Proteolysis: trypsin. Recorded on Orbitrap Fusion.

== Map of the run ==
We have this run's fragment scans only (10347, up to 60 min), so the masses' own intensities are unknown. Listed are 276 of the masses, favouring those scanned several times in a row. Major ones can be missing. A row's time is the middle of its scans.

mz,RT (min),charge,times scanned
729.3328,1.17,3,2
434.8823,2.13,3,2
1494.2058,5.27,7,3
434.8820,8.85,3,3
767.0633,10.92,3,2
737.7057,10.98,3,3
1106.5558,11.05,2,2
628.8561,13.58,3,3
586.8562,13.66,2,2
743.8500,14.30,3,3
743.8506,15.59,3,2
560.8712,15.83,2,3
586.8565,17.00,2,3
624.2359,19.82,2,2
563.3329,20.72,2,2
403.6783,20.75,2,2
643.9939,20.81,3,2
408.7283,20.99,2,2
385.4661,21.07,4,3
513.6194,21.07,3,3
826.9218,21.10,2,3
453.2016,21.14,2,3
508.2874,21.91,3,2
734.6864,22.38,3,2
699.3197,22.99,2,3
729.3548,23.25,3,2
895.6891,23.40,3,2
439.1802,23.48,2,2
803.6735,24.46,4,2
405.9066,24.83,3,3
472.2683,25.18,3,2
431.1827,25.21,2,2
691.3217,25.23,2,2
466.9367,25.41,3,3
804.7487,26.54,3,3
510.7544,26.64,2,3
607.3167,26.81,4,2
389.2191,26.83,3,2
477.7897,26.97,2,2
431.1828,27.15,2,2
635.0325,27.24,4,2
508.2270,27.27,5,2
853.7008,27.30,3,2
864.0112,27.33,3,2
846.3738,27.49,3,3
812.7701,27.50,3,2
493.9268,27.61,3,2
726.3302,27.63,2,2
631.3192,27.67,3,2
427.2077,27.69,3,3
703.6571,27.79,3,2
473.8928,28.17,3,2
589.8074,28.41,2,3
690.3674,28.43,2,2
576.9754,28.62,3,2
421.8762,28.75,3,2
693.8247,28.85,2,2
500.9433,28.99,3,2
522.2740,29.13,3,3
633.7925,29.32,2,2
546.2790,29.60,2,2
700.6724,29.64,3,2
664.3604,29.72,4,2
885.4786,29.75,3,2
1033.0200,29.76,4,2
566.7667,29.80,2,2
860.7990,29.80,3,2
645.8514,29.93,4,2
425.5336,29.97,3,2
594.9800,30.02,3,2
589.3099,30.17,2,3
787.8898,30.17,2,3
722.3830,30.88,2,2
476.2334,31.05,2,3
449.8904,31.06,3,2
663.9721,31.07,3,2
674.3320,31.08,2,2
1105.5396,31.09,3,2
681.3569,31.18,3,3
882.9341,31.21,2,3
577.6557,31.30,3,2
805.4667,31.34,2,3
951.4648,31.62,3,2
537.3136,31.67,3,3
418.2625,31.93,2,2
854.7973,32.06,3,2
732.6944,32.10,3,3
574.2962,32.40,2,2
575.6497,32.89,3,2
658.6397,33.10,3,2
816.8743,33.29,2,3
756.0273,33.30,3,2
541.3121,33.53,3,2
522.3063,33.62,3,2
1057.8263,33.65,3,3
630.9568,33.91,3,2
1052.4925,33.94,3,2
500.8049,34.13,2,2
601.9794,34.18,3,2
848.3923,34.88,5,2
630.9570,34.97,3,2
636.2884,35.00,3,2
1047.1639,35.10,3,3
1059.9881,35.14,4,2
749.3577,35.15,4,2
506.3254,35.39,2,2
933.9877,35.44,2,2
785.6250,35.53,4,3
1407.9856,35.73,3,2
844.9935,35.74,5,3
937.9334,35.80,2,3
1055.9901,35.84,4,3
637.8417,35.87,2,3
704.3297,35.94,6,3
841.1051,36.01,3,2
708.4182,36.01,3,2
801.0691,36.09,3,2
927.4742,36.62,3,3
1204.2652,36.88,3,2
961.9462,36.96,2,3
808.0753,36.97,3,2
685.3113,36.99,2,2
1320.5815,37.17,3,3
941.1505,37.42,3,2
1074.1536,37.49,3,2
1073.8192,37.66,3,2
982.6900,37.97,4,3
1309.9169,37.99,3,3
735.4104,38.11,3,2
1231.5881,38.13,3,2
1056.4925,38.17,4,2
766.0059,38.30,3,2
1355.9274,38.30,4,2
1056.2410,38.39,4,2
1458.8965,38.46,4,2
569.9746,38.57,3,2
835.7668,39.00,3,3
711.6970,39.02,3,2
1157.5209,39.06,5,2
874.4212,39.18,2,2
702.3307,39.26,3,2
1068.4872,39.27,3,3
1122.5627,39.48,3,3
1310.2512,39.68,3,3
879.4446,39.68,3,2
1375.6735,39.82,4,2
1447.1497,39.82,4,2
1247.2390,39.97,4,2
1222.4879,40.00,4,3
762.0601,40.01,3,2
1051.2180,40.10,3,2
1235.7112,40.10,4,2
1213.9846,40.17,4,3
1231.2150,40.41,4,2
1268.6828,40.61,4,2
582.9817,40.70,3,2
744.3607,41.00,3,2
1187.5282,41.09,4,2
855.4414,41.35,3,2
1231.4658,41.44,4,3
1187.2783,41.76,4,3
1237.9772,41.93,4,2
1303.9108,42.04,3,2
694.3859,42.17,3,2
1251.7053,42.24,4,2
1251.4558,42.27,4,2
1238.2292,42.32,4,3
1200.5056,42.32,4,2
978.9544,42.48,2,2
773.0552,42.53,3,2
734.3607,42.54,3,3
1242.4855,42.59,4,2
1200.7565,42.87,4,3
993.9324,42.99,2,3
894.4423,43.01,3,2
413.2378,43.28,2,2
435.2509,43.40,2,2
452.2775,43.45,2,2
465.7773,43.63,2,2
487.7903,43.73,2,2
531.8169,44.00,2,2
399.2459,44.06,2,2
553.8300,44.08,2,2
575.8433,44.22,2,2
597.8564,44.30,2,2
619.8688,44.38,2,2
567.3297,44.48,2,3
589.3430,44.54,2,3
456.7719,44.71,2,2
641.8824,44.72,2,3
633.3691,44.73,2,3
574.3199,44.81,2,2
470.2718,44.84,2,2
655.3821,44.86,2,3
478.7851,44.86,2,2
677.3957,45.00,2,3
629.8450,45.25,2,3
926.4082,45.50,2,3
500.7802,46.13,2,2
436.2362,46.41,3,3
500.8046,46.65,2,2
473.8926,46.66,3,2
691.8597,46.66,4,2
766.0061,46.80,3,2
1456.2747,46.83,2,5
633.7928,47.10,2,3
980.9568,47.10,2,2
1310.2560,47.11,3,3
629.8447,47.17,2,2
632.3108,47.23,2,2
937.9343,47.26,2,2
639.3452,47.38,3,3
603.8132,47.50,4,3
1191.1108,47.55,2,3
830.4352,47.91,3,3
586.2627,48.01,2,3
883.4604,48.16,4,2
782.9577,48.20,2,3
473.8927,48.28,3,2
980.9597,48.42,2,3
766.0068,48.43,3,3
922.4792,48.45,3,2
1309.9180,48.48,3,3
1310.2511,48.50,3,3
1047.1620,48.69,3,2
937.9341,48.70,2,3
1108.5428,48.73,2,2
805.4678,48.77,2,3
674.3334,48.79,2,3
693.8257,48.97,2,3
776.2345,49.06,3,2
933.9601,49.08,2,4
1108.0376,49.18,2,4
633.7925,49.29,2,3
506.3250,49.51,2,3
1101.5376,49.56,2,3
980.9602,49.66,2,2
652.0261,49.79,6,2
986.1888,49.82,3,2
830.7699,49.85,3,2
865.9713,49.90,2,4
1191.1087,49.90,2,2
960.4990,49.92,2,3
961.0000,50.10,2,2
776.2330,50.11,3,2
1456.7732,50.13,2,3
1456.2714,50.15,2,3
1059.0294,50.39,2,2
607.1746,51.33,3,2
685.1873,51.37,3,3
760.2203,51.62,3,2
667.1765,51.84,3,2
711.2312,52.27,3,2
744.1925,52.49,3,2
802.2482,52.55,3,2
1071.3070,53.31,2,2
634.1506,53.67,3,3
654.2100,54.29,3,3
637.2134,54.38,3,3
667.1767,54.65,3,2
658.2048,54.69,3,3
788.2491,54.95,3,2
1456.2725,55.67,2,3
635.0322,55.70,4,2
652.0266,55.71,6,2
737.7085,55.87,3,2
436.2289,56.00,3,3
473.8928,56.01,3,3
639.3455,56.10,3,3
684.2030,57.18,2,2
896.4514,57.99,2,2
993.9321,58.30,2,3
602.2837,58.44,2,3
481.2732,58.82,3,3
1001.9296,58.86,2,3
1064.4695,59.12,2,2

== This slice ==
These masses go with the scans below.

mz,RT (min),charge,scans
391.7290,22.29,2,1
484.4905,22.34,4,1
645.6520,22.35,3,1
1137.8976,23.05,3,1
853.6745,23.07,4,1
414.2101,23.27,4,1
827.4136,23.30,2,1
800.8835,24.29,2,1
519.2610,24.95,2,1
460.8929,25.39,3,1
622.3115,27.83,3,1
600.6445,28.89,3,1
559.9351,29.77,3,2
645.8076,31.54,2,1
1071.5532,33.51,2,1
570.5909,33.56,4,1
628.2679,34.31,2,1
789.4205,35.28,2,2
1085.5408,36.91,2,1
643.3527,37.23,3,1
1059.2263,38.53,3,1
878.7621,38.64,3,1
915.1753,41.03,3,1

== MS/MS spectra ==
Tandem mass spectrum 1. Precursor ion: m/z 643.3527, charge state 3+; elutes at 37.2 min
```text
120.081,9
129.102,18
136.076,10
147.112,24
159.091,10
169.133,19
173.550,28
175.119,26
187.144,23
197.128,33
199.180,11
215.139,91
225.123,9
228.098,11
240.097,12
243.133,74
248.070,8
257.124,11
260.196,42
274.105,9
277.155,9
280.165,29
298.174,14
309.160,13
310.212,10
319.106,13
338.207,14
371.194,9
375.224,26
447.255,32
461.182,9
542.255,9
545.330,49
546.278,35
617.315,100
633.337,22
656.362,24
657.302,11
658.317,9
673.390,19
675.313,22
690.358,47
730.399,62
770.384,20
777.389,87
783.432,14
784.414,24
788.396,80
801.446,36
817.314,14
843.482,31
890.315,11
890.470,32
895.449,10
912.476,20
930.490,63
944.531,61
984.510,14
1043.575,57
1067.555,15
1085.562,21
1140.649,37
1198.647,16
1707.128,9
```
Peak labels:
175.119  y1
546.278  y4
617.315  y5
309.160  y5^2+
730.399  y6
843.482  y7
944.531  y8
1140.649  y10
675.313  b7
788.396  b8
984.510  b10
1085.562  b11
1198.647  b12
657.302  b7-H2O
770.384  b8-H2O
1067.555  b11-H2O
274.105  internal DGT
280.165  internal PVT-H2O
298.174  internal PVT
310.212  internal IPV
120.081  imm F
Candidates, best first:
#1 KMAADGTIPVTLIASFHR: strong, 90%

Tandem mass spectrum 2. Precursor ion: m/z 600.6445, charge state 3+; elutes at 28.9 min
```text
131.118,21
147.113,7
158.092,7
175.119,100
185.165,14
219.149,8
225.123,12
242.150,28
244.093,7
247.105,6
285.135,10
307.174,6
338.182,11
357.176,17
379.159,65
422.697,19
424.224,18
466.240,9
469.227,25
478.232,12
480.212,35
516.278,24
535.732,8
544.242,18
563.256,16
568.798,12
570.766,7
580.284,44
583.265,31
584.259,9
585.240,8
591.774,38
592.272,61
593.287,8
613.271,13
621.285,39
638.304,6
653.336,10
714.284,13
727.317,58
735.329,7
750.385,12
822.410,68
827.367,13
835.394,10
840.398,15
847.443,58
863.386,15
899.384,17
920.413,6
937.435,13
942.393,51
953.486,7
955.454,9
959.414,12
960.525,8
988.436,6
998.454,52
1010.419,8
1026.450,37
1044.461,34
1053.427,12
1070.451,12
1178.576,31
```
Peak labels:
147.113  y1
516.278  y5
653.336  y6
750.385  y7
847.443  y8
424.224  y8^2+
960.525  y9
285.135  b2
613.271  b5
727.317  b6
840.398  b7
953.486  b8
Candidates, best first:
#1 HFVDNNILPPHPSNAK: very strong, 99%

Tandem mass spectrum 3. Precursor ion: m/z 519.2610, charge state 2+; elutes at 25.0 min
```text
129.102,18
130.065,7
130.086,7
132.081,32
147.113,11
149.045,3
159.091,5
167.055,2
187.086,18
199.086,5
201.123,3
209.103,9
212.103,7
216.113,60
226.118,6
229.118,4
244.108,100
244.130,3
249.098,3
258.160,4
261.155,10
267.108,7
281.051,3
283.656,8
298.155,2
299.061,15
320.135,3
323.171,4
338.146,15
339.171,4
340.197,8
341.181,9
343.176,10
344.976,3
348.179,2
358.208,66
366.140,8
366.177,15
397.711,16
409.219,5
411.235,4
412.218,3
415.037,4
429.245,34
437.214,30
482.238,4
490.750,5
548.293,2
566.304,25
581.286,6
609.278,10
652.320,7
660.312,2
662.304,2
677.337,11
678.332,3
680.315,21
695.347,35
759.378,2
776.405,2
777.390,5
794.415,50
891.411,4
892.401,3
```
Peak labels:
147.113  y1
261.155  y2
358.208  y3
429.245  y4
566.304  y5
283.656  y5^2+
695.347  y6
348.179  y6^2+
794.415  y7
397.711  y7^2+
490.750  y8^2+
244.108  b2
343.176  b3
609.278  b5
680.315  b6
891.411  b8
129.102  y1-H2O
130.086  y1-NH3
244.130  y2-NH3
340.197  y3-H2O
341.181  y3-NH3
411.235  y4-H2O
412.218  y4-NH3
677.337  y6-H2O
339.171  y6-H2O^2+
776.405  y7-H2O
777.390  y7-NH3
482.238  y8-NH3^2+
662.304  b6-H2O
216.113  a2
581.286  a5
652.320  a6
201.123  internal VE-CO
209.103  internal HA
212.103  internal PN
229.118  internal VE
249.098  internal EH-H2O
267.108  internal EH
320.135  internal EHA-H2O
338.146  internal EHA
366.177  internal VEH
437.214  internal VEHA
159.091  imm W
Candidates, best first:
#1 GWVEHAPNK: very strong, 99%

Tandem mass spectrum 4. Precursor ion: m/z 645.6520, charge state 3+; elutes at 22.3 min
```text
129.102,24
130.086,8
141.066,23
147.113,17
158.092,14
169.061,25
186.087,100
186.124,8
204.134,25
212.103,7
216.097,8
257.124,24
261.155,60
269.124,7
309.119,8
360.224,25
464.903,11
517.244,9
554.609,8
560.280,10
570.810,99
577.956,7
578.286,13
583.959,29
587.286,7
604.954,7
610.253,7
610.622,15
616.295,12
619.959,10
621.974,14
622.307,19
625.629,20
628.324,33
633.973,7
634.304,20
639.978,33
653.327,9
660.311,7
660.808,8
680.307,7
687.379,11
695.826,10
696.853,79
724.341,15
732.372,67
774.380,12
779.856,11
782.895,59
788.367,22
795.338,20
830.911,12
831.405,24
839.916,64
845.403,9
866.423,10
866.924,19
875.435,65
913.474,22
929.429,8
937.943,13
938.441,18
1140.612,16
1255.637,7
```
Peak labels:
147.113  y1
204.134  y2
261.155  y3
360.224  y4
687.379  y7
913.474  y9
1140.612  y11
570.810  y11^2+
1255.637  y12
628.324  y12^2+
696.853  y13^2+
732.372  y14^2+
782.895  y15^2+
839.916  y16^2+
560.280  y16^3+
875.435  y17^2+
583.959  y17^3+
621.974  y18^3+
186.087  b2
257.124  b3
680.307  b7
795.338  b8
660.311  b13^2+
724.341  b14^2+
788.367  b15^2+
129.102  y1-H2O
130.086  y1-NH3
186.124  y2-H2O
774.380  y15-NH3^2+
830.911  y16-H2O^2+
831.405  y16-NH3^2+
866.924  y17-NH3^2+
169.061  b2-NH3
779.856  b15-NH3^2+
158.092  a2
639.978  p-NH3^3+
216.097  internal NT
653.327  internal PEAQQV
622.307  y18^3+ isotope
660.808  b13^2+ isotope
Candidates, best first:
#1 ANANTAHDARPEAQQVGGK: very strong, 99%

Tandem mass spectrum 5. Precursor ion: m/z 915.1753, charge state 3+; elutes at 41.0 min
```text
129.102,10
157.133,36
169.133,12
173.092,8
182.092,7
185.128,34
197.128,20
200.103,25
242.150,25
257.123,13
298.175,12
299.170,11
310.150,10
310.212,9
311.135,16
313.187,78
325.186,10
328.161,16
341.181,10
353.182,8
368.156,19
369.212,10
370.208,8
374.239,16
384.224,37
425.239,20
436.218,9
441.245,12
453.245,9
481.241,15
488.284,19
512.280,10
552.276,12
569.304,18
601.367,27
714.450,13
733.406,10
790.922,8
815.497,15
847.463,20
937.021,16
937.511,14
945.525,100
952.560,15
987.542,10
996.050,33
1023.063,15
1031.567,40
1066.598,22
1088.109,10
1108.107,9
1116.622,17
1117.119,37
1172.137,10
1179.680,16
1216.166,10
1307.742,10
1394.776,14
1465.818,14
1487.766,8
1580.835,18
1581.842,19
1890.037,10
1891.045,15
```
Peak labels:
374.239  y4
488.284  y5
601.367  y6
714.450  y7
815.497  y8
952.560  y9
1066.598  y10
1179.680  y11
1307.742  y12
1394.776  y13
1465.818  y14
733.406  y14^2+
1580.835  y15
790.922  y15^2+
847.463  y16^2+
1890.037  y18
945.525  y18^2+
996.050  y19^2+
1031.567  y20^2+
1088.109  y21^2+
1116.622  y22^2+
1216.166  y24^2+
185.128  b2
313.187  b3
384.224  b4
512.280  b5
569.304  b6
129.102  y1-H2O
987.542  y19-NH3^2+
1023.063  y20-NH3^2+
1108.107  y22-NH3^2+
1172.137  y23-NH3^2+
552.276  b6-NH3
157.133  a2
169.133  internal PV-CO
173.092  internal AT
197.128  internal PV
200.103  internal QA
242.150  internal LQ
257.123  internal AQG
298.175  internal TPV
299.170  internal QGI
310.212  internal PVI
328.161  internal QAQ
369.212  internal ATPV
370.208  internal AQGI
425.239  internal PVID
441.245  internal LQAQ
1117.119  y22^2+ isotope
1581.842  y15 isotope
1891.045  y18 isotope
Candidates, best first:
#1 ALQAQGIATPVIDASQLNHTILNGGLK: very strong, 99%

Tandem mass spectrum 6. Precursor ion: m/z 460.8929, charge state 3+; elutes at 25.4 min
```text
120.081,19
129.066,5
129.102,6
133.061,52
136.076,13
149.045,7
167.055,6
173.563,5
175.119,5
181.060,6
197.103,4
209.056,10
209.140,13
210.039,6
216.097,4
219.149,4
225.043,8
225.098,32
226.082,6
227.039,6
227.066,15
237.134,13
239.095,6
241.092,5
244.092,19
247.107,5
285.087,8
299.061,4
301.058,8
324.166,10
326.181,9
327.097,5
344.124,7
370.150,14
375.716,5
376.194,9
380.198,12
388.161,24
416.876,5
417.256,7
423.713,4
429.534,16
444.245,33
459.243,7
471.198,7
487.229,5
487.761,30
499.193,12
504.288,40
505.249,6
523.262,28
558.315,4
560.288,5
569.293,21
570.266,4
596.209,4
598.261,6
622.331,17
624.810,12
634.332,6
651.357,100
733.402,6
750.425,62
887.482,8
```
Peak labels:
417.256  y3
504.288  y4
651.357  y5
326.181  y5^2+
750.425  y6
375.716  y6^2+
887.482  y7
444.245  y7^2+
487.761  y8^2+
569.293  y9^2+
244.092  b2
129.102  y1-H2O
634.332  y5-NH3
733.402  y6-NH3
560.288  y9-H2O^2+
624.810  y10-NH3^2+
226.082  b2-H2O
227.066  b2-NH3
216.097  a2
197.103  internal SH-CO
209.140  internal HV-CO
225.098  internal SH
237.134  internal HV
324.166  internal SHV
370.150  internal YSH-H2O
388.161  internal YSH
487.229  internal YSHV
505.249  internal FSNR
120.081  imm F
136.076  imm Y
Candidates, best first:
#1 DQYSHVFSNRK: very strong, 99%

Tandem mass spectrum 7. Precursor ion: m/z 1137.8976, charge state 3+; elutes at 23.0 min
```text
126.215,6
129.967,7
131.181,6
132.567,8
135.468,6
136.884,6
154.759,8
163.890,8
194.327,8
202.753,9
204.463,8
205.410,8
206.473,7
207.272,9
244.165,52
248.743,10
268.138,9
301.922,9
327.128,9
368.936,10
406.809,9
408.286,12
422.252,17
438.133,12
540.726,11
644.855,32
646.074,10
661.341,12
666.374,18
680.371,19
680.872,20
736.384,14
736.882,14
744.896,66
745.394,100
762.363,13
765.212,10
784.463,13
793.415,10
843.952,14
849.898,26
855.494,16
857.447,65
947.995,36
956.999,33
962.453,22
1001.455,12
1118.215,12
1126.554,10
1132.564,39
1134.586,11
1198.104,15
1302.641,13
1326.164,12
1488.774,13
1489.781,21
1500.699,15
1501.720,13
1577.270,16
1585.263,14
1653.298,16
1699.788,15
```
Peak labels:
244.165  y2
762.363  y7
1500.699  y13
849.898  y15^2+
962.453  y17^2+
422.252  b4
784.463  b7
855.494  b8
644.855  b12^2+
680.371  b13^2+
1488.774  b14
744.896  b14^2+
793.415  b15^2+
857.447  b16^2+
1001.455  y9-NH3
736.384  b14-NH3^2+
947.995  b18-NH3^2+
680.872  b13^2+ isotope
736.882  b14-NH3^2+ isotope
745.394  b14^2+ isotope
1489.781  b14 isotope
Candidates, best first:
#1 APPRPHKAPAQHAEPQPTPEQQQQSSESQPK: strong, 90%

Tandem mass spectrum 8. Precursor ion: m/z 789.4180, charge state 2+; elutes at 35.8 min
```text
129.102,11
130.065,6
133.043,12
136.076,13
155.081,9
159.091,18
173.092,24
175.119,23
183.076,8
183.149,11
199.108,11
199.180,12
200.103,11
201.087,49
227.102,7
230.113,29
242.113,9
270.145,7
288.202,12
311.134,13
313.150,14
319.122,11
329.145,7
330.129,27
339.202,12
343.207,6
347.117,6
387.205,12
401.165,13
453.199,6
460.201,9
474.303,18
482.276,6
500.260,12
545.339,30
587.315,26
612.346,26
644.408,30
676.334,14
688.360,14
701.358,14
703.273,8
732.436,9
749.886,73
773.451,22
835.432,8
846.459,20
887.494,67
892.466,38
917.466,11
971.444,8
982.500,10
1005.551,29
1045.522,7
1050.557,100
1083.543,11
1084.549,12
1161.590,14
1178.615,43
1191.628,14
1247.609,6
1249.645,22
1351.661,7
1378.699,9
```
Peak labels:
175.119  y1
732.436  y6
892.466  y7
1005.551  y8
1191.628  y9
1351.661  y10
676.334  y10^2+
387.205  b3
587.315  y9-H2O^2+
199.180  a2
133.043  imm C(cam)
159.091  imm W
Candidates, best first:
#1 LLC[Carbamidomethyl]WLC[Carbamidomethyl]TQSLKR: very strong, 99%

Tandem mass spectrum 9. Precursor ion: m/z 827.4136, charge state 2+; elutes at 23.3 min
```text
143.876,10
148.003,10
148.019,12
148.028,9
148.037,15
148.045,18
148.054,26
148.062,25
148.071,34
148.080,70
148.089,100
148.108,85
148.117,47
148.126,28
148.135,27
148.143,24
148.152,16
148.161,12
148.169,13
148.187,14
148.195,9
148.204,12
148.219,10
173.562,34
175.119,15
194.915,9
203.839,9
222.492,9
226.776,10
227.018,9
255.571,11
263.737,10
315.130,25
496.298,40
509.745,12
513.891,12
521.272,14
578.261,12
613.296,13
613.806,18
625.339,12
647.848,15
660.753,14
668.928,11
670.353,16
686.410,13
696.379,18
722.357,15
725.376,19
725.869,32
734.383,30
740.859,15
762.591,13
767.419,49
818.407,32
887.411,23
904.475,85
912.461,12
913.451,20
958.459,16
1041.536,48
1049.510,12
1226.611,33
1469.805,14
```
Peak labels:
175.119  y1
496.298  y4
625.339  y5
696.379  y6
767.419  y7
904.475  y8
1041.536  y9
521.272  y9^2+
1226.611  y11
613.806  y11^2+
670.353  y12^2+
734.383  y13^2+
315.130  b3
613.296  b6
887.411  b8
958.459  b9
725.376  y13-H2O^2+
725.869  y13-NH3^2+
818.407  p-H2O^2+
Candidates, best first:
#1 ADQLGQHHAAEHALR: very strong, 99%

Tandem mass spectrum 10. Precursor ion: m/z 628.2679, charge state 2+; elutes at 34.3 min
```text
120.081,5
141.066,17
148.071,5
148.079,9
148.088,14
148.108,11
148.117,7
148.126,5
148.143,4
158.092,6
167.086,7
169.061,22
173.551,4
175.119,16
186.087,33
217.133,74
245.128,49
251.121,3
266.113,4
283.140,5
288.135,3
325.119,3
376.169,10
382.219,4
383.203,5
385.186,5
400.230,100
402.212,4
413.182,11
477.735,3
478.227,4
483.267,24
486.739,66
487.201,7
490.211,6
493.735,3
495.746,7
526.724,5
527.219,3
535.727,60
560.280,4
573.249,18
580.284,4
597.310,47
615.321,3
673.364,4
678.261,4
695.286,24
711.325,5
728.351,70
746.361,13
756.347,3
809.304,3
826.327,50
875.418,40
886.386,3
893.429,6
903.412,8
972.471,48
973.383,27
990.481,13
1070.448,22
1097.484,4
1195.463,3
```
Peak labels:
175.119  y1
400.230  y3
695.286  y5
826.327  y6
487.201  y7^2+
1070.448  y8
535.727  y8^2+
186.087  b2
283.140  b3
382.219  y3-H2O
383.203  y3-NH3
483.267  y4-H3PO4
597.310  y5-H3PO4
678.261  y5-NH3
728.351  y6-H3PO4
809.304  y6-NH3
875.418  y7-H3PO4
972.471  y8-H3PO4
486.739  y8-H3PO4^2+
526.724  y8-H2O^2+
527.219  y8-NH3^2+
169.061  b2-NH3
266.113  b3-NH3
413.182  b4-NH3
158.092  a2
217.133  internal PF-CO
245.128  internal PF
376.169  internal PFM
490.211  internal NPFM
120.081  imm F
Candidates, best first:
#1 ANPFMNT[Phospho]PQR: very strong, 99%

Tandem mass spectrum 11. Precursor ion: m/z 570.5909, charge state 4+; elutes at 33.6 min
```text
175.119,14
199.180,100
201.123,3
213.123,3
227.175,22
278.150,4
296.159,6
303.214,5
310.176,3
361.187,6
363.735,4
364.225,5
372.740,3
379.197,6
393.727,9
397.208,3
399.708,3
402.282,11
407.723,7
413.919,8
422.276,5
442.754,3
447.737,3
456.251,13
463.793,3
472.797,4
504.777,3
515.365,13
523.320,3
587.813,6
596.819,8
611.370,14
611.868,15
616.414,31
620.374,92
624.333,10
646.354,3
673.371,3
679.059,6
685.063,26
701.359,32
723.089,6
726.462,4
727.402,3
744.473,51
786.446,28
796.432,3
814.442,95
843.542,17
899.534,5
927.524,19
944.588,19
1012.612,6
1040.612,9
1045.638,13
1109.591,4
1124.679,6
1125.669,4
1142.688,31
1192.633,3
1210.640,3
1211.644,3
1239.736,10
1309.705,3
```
Peak labels:
175.119  y1
303.214  y2
402.282  y3
515.365  y4
616.414  y5
744.473  y6
372.740  y6^2+
843.542  y7
422.276  y7^2+
944.588  y8
472.797  y8^2+
1045.638  y9
523.320  y9^2+
1142.688  y10
1239.736  y11
620.374  y11^2+
413.919  y11^3+
685.063  y18^3+
227.175  b2
927.524  b8
1040.612  b9
726.462  y6-H2O
363.735  y6-H2O^2+
364.225  y6-NH3^2+
463.793  y8-H2O^2+
1124.679  y10-H2O
1125.669  y10-NH3
611.370  y11-H2O^2+
199.180  a2
899.534  a8
1012.612  a9
201.123  internal IS
278.150  internal PPT-H2O
296.159  internal PPT
397.208  internal PPTT
624.333  internal PPTTVQ
611.868  y11-H2O^2+ isotope
Candidates, best first:
#1 LISSLREQLPPTTVQTIVKR: very strong, 99%

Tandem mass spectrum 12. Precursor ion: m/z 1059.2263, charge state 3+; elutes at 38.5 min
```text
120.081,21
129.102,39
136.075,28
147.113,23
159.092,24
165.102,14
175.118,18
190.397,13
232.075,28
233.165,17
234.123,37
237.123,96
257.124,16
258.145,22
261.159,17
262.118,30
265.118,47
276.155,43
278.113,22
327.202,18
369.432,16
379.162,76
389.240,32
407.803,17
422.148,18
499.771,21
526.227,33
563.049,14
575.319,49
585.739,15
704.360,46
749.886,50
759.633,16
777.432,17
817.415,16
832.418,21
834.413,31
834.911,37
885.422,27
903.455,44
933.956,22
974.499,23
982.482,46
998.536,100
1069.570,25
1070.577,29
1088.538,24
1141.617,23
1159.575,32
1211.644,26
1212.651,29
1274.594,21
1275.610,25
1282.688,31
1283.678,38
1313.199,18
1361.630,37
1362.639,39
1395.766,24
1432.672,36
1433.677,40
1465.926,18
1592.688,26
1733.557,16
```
Peak labels:
147.113  y1
998.536  y9
499.771  y9^2+
1069.570  y10
1211.644  y12
1282.688  y13
1395.766  y14
261.159  b2
777.432  b6
834.413  b14^2+
129.102  y1-H2O
974.499  b17-NH3^2+
233.165  a2
257.124  internal ANA
327.202  internal IAAA
120.081  imm F
136.075  imm Y
834.911  b14^2+ isotope
1070.577  y10 isotope
1212.651  y12 isotope
Candidates, best first:
#1 FIFQQINYNKDANAIIAAAAPNATRPNTK: strong, 90%

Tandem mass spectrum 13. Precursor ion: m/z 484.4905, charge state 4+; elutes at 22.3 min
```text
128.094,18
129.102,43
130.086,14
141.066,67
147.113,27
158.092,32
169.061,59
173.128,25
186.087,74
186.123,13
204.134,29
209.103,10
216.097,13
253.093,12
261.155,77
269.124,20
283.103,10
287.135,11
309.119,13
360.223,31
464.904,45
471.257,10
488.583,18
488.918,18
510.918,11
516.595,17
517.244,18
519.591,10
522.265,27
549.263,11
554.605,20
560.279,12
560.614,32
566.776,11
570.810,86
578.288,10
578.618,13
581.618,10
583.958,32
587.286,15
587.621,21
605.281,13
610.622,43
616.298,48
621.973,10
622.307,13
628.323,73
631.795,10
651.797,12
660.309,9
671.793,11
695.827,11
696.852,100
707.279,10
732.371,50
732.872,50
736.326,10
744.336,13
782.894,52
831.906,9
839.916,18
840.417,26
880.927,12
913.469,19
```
Same neutral mass as scan 4, in a different charge state and at about the same time. The peaks in common include scan 4's y11^2+, y12^2+, y13^2+, y14^2+, y15^2+, y16^2+, y17^3+ and y18^3+.
Peak labels:
147.113  y1
204.134  y2
261.155  y3
360.223  y4
913.469  y9
570.810  y11^2+
628.323  y12^2+
696.852  y13^2+
464.904  y13^3+
732.371  y14^2+
488.583  y14^3+
782.894  y15^2+
522.265  y15^3+
839.916  y16^2+
583.958  y17^3+
621.973  y18^3+
186.087  b2
660.309  b13^2+
129.102  y1-H2O
130.086  y1-NH3
186.123  y2-H2O
471.257  y5-NH3
169.061  b2-NH3
651.797  b13-NH3^2+
158.092  a2
209.103  internal AH
216.097  internal NT
253.093  internal HD
269.124  internal ANT-H2O
287.135  internal ANT
488.918  y14^3+ isotope
622.307  y18^3+ isotope
732.872  y14^2+ isotope
840.417  y16^2+ isotope
Candidates, best first:
#1 ANANTAHDARPEAQQVGGK: very strong, 99%

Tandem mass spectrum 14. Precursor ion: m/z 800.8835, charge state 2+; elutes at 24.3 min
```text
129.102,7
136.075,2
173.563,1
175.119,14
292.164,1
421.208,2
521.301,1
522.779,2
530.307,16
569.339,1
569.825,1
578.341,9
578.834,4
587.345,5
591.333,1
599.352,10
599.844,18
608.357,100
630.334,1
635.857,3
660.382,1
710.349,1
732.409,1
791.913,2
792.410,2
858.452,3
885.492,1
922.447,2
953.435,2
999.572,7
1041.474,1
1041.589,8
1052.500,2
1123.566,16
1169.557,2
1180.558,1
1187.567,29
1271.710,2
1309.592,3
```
Peak labels:
710.349  y6
953.435  y8
1052.500  y9
1180.558  y10
1309.592  y11
292.164  b2
421.208  b3
129.102  y1-H2O
630.334  b5-H2O
136.075  imm Y
Candidates, best first:
#1 YKEQVNETNNYAK: strong, 90%

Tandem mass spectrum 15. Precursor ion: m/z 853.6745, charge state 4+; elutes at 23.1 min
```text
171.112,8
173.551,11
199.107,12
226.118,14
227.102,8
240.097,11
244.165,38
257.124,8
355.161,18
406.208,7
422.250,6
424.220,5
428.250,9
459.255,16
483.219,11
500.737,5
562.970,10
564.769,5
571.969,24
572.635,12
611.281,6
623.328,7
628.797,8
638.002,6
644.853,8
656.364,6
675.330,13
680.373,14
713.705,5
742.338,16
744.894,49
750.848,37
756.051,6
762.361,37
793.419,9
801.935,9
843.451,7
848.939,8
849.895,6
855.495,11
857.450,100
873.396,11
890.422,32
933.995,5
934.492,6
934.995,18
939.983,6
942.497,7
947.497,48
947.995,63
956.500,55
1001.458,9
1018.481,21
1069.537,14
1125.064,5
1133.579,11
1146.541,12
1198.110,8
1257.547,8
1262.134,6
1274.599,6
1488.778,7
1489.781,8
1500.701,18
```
Same neutral mass as scan 7, at another charge and at about the same time. Recurring here: scan 7's b14, b14^2+, b15^2+, b16^2+, y2, y7, y13 and y15^2+.
Peak labels:
244.165  y2
459.255  y4
675.330  y6
762.361  y7
890.422  y8
1018.481  y9
1146.541  y10
1274.599  y11
1500.701  y13
750.848  y13^2+
849.895  y15^2+
422.250  b4
656.364  b6
855.495  b8
428.250  b8^2+
644.853  b12^2+
680.373  b13^2+
1488.778  b14
744.894  b14^2+
793.419  b15^2+
857.450  b16^2+
571.969  b16^3+
956.500  b18^2+
638.002  b18^3+
1133.579  b21^2+
756.051  b21^3+
873.396  y8-NH3
1001.458  y9-NH3
500.737  y9-H2O^2+
564.769  y10-H2O^2+
628.797  y11-H2O^2+
742.338  y13-NH3^2+
848.939  b16-NH3^2+
947.497  b18-H2O^2+
947.995  b18-NH3^2+
1125.064  b21-NH3^2+
171.112  internal PT-CO
199.107  internal PT
226.118  internal PQ
227.102  internal EP
257.124  internal QQ
355.161  internal EPQ
424.220  internal PQPT
483.219  internal PEQQ
611.281  internal PEQQQ
1489.781  b14 isotope
Candidates, best first:
#1 APPRPHKAPAQHAEPQPTPEQQQQSSESQPK: very strong, 99%

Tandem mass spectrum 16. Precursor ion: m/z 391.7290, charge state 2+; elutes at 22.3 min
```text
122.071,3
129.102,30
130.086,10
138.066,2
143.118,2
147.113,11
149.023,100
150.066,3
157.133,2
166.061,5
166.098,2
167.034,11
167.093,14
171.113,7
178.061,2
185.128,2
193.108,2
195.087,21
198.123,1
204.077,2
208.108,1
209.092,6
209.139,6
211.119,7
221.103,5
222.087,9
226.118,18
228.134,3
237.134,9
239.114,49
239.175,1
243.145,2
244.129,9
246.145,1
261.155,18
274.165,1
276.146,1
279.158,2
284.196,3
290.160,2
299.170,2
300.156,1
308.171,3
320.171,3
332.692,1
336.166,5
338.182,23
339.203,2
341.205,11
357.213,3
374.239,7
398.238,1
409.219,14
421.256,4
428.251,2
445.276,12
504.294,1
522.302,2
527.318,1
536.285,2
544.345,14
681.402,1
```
Peak labels:
147.113  y1
261.155  y2
374.239  y3
445.276  y4
544.345  y5
681.402  y6
341.205  y6^2+
239.114  b2
338.182  b3
409.219  b4
522.302  b5
129.102  y1-H2O
130.086  y1-NH3
243.145  y2-H2O
244.129  y2-NH3
357.213  y3-NH3
428.251  y4-NH3
527.318  y5-NH3
332.692  y6-NH3^2+
221.103  b2-H2O
320.171  b3-H2O
504.294  b5-H2O
211.119  a2
143.118  internal VA-CO
157.133  internal AL-CO
171.113  internal VA
185.128  internal AL
209.139  internal HV-CO
228.134  internal LN
237.134  internal HV
284.196  internal VAL
299.170  internal ALN
308.171  internal HVA
398.238  internal VALN
421.256  internal HVAL
Candidates, best first:
#1 THVALNK: very strong, 99%

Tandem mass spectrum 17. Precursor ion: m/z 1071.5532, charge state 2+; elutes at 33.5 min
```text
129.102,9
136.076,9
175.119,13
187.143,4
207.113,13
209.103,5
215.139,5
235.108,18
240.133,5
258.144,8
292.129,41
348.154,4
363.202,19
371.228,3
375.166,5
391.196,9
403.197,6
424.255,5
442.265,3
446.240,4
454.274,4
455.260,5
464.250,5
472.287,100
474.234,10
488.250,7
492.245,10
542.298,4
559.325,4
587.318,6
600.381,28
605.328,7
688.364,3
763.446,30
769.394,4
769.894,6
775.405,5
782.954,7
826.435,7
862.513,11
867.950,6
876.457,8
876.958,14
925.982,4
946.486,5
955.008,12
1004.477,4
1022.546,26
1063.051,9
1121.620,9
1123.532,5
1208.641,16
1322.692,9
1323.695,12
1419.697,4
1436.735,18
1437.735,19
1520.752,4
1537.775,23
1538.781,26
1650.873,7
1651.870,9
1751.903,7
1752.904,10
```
Peak labels:
175.119  y1
472.287  y4
600.381  y5
763.446  y6
862.513  y7
1022.546  y8
1121.620  y9
1208.641  y10
1322.692  y11
1436.735  y12
1537.775  y13
769.394  y13^2+
1650.873  y14
1751.903  y15
876.457  y15^2+
925.982  y16^2+
235.108  b2
292.129  b3
391.196  b4
492.245  b5
605.328  b6
454.274  y4-H2O
455.260  y4-NH3
1419.697  y12-NH3
1520.752  y13-NH3
867.950  y15-NH3^2+
474.234  b5-H2O
587.318  b6-H2O
688.364  b7-H2O
1004.477  b10-NH3
207.113  a2
363.202  a4
464.250  a5
187.143  internal TL-CO
215.139  internal TL
240.133  internal GVT-H2O
258.144  internal GVT
371.228  internal GVTL
136.076  imm Y
769.894  y13^2+ isotope
876.958  y15^2+ isotope
1323.695  y11 isotope
1437.735  y12 isotope
1538.781  y13 isotope
1651.870  y14 isotope
1752.904  y15 isotope
Candidates, best first:
#1 AYGVTLTNNSVC[Carbamidomethyl]VYKPTVR: very strong, 99%

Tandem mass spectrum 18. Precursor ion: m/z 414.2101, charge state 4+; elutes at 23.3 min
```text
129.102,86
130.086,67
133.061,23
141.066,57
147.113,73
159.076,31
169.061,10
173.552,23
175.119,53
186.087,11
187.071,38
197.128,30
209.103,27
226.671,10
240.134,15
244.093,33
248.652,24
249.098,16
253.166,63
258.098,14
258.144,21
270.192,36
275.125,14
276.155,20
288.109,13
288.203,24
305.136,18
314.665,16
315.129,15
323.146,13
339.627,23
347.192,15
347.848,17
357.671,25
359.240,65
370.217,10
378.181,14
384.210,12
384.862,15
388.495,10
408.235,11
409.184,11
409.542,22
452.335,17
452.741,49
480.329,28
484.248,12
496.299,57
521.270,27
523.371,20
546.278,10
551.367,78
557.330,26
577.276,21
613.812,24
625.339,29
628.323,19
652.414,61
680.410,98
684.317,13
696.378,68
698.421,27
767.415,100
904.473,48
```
The same neutral mass as scan 9, in a different charge state and at about the same time. Shared peaks include scan 9's y1, y4, y5, y6, y7, y8, y9^2+ and y11^2+.
Peak labels:
175.119  y1
288.203  y2
359.240  y3
496.299  y4
248.652  y4^2+
625.339  y5
696.378  y6
767.415  y7
384.210  y7^2+
904.473  y8
452.741  y8^2+
521.270  y9^2+
347.848  y9^3+
613.812  y11^2+
409.542  y11^3+
187.071  b2
315.129  b3
270.192  y2-H2O
169.061  b2-H2O
159.076  a2
323.146  internal GQH
409.184  internal HAAE
Candidates, best first:
#1 ADQLGQHHAAEHALR: very strong, 99%

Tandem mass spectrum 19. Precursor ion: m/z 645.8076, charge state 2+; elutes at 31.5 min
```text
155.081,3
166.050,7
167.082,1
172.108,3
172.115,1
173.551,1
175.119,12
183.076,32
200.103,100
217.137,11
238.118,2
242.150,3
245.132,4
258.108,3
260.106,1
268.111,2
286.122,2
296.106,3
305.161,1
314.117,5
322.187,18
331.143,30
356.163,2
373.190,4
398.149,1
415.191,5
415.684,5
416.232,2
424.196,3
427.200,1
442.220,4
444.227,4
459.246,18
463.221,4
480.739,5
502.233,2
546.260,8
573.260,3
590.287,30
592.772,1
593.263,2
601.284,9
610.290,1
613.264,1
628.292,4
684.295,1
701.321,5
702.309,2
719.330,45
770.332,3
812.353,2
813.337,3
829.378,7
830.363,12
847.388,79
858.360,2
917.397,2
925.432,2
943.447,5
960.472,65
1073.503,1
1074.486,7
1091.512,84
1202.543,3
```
Peak labels:
175.119  y1
322.187  y2
459.246  y3
590.287  y4
719.330  y5
847.388  y6
424.196  y6^2+
960.472  y7
480.739  y7^2+
1091.512  y8
546.260  y8^2+
610.290  y9^2+
200.103  b2
331.143  b3
444.227  b4
701.321  b6
305.161  y2-NH3
442.220  y3-NH3
573.260  y4-NH3
702.309  y5-NH3
829.378  y6-H2O
830.363  y6-NH3
415.191  y6-H2O^2+
415.684  y6-NH3^2+
943.447  y7-NH3
1073.503  y8-H2O
1074.486  y8-NH3
1202.543  y9-NH3
601.284  y9-H2O^2+
183.076  b2-NH3
314.117  b3-NH3
427.200  b4-NH3
684.295  b6-NH3
172.108  a2
416.232  a4
217.137  internal ML-CO
242.150  internal LQ
245.132  internal ML
258.108  internal QE
260.106  internal QM
373.190  internal QML
398.149  internal EMH
502.233  internal MLQE
Candidates, best first:
#1 AQMLQEMHFR: very strong, 99%

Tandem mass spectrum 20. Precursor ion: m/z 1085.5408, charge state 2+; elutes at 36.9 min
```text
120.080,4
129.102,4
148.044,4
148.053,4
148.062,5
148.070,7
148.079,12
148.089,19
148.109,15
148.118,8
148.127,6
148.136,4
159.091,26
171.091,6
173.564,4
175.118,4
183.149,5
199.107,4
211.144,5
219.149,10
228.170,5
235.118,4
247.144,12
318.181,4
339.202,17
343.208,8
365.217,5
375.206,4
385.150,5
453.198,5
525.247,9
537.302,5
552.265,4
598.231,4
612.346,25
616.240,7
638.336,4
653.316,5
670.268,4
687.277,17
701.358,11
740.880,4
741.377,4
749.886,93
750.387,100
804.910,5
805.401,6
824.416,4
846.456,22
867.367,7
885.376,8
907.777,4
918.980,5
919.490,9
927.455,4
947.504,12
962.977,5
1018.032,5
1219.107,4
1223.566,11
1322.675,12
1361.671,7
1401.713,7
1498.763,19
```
Peak labels:
365.217  y3
525.247  y4
638.336  y5
824.416  y6
1322.675  y10
247.144  b2
318.181  b3
129.102  y1-H2O
653.316  y10-NH3^2+
927.455  b9-H2O
219.149  a2
120.080  imm F
159.091  imm W
Candidates, best first:
#1 VFATEDGKPSKWWLC[Carbamidomethyl]FAK: strong, 90%

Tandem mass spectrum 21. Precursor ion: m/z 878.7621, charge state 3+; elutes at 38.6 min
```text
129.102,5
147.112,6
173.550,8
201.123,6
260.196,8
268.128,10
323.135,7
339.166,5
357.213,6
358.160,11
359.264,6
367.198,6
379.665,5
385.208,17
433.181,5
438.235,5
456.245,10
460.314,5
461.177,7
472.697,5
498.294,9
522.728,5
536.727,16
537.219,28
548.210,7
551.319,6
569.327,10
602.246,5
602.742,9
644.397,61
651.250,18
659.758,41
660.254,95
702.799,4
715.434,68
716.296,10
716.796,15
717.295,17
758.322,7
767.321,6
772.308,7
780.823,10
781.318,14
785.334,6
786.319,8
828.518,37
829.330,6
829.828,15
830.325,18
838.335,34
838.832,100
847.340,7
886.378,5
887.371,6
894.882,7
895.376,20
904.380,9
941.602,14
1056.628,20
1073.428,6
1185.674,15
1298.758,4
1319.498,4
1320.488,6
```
Peak labels:
147.112  y1
260.196  y2
359.264  y3
460.314  y4
644.397  y6
715.434  y7
828.518  y8
941.602  y9
1056.628  y10
1185.674  y11
1298.758  y12
847.340  b15^2+
129.102  y1-H2O
323.135  b3-H2O
461.177  b4-NH3
548.210  b5-NH3
785.334  b7-H2O
786.319  b7-NH3
886.378  b8-H2O
887.371  b8-NH3
472.697  b9-NH3^2+
1073.428  b10-NH3
536.727  b10-H2O^2+
537.219  b10-NH3^2+
602.246  b11-H2O^2+
602.742  b11-NH3^2+
1319.498  b12-NH3
659.758  b12-H2O^2+
660.254  b12-NH3^2+
716.296  b13-H2O^2+
716.796  b13-NH3^2+
780.823  b14-H2O^2+
781.318  b14-NH3^2+
838.335  b15-H2O^2+
838.832  b15-NH3^2+
894.882  b16-H2O^2+
895.376  b16-NH3^2+
201.123  internal TV
358.160  internal DLE
385.208  internal PSTV
498.294  internal PSTVI
717.295  b13-NH3^2+ isotope
Candidates, best first:
#1 QPDHSTHTGEMDLEDLIAPSTVIK: very strong, 99%

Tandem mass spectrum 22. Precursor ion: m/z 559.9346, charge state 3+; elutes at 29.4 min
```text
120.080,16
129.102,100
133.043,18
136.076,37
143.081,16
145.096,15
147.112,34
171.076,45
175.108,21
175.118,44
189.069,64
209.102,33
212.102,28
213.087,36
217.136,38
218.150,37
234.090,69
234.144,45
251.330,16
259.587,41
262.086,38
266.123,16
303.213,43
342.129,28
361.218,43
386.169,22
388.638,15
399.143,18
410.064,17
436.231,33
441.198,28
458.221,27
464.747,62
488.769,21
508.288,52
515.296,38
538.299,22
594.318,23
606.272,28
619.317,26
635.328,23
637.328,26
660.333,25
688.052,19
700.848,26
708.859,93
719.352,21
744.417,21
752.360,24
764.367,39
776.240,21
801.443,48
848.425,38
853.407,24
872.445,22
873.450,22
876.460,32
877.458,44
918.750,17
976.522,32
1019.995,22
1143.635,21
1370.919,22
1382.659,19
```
Peak labels:
147.112  y1
234.144  y2
848.425  y7
976.522  y8
488.769  y8^2+
538.299  y9^2+
660.333  y11^2+
708.859  y12^2+
262.086  b2
129.102  y1-H2O
515.296  y4-H2O
133.043  a1
234.090  a2
342.129  internal PDE
441.198  internal PDEV
Candidates, best first:
#1 C[Carbamidomethyl]TPDEVKNNSLWSK: very strong, 99%

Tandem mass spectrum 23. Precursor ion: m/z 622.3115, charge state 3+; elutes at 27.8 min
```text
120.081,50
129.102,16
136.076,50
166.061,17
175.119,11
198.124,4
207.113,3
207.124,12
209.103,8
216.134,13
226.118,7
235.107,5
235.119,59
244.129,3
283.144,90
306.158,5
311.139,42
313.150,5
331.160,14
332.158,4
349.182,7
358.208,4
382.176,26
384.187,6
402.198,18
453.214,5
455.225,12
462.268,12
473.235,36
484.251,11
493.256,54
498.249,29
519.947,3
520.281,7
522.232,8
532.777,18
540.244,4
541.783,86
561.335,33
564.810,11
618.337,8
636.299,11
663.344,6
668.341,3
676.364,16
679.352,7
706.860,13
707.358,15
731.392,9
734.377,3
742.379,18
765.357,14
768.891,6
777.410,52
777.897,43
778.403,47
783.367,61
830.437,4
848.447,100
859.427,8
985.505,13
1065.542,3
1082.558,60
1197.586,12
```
Peak labels:
175.119  y1
349.182  y3
462.268  y4
561.335  y5
676.364  y6
777.410  y7
848.447  y8
985.505  y9
493.256  y9^2+
1082.558  y10
541.783  y10^2+
1197.586  y11
663.344  y12^2+
706.860  y13^2+
742.379  y14^2+
777.897  y15^2+
859.427  y16^2+
311.139  b2
382.176  b3
453.214  b4
540.244  b5
668.341  b6
783.367  b7
332.158  y3-NH3
830.437  y8-H2O
484.251  y9-H2O^2+
532.777  y10-H2O^2+
768.891  y15-H2O^2+
522.232  b5-H2O
765.357  b7-H2O
283.144  a2
198.124  internal SK-H2O
207.113  internal YA-CO
207.124  internal PH-CO
209.103  internal HA
216.134  internal SK
235.107  internal YA
235.119  internal PH
244.129  internal KD
306.158  internal PHA
313.150  internal SKD-H2O
331.160  internal SKD
358.208  internal AASK
402.198  internal ASKD
120.081  imm F
136.076  imm Y
707.358  y13^2+ isotope
778.403  y15^2+ isotope
Candidates, best first:
#1 FYAASKDPHATDVISSR: very strong, 99%

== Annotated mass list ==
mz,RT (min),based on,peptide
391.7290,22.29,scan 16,THVALNK
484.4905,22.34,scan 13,ANANTAHDARPEAQQVGGK
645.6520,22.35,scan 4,ANANTAHDARPEAQQVGGK
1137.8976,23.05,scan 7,APPRPHKAPAQHAEPQPTPEQQQQSSESQPK
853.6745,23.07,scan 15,APPRPHKAPAQHAEPQPTPEQQQQSSESQPK
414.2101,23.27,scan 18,ADQLGQHHAAEHALR
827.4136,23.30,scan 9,ADQLGQHHAAEHALR
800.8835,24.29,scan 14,YKEQVNETNNYAK
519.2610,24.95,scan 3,GWVEHAPNK
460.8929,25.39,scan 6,DQYSHVFSNRK
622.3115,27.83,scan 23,FYAASKDPHATDVISSR
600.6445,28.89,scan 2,HFVDNNILPPHPSNAK
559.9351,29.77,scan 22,C[Carbamidomethyl]TPDEVKNNSLWSK
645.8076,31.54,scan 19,AQMLQEMHFR
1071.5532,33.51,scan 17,AYGVTLTNNSVC[Carbamidomethyl]VYKPTVR
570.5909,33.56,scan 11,LISSLREQLPPTTVQTIVKR
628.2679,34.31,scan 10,ANPFMNT[Phospho]PQR
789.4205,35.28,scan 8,LLC[Carbamidomethyl]WLC[Carbamidomethyl]TQSLKR
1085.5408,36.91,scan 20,VFATEDGKPSKWWLC[Carbamidomethyl]FAK
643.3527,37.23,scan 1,KMAADGTIPVTLIASFHR
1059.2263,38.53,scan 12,FIFQQINYNKDANAIIAAAAPNATRPNTK
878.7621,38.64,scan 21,QPDHSTHTGEMDLEDLIAPSTVIK
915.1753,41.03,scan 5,ALQAQGIATPVIDASQLNHTILNGGLK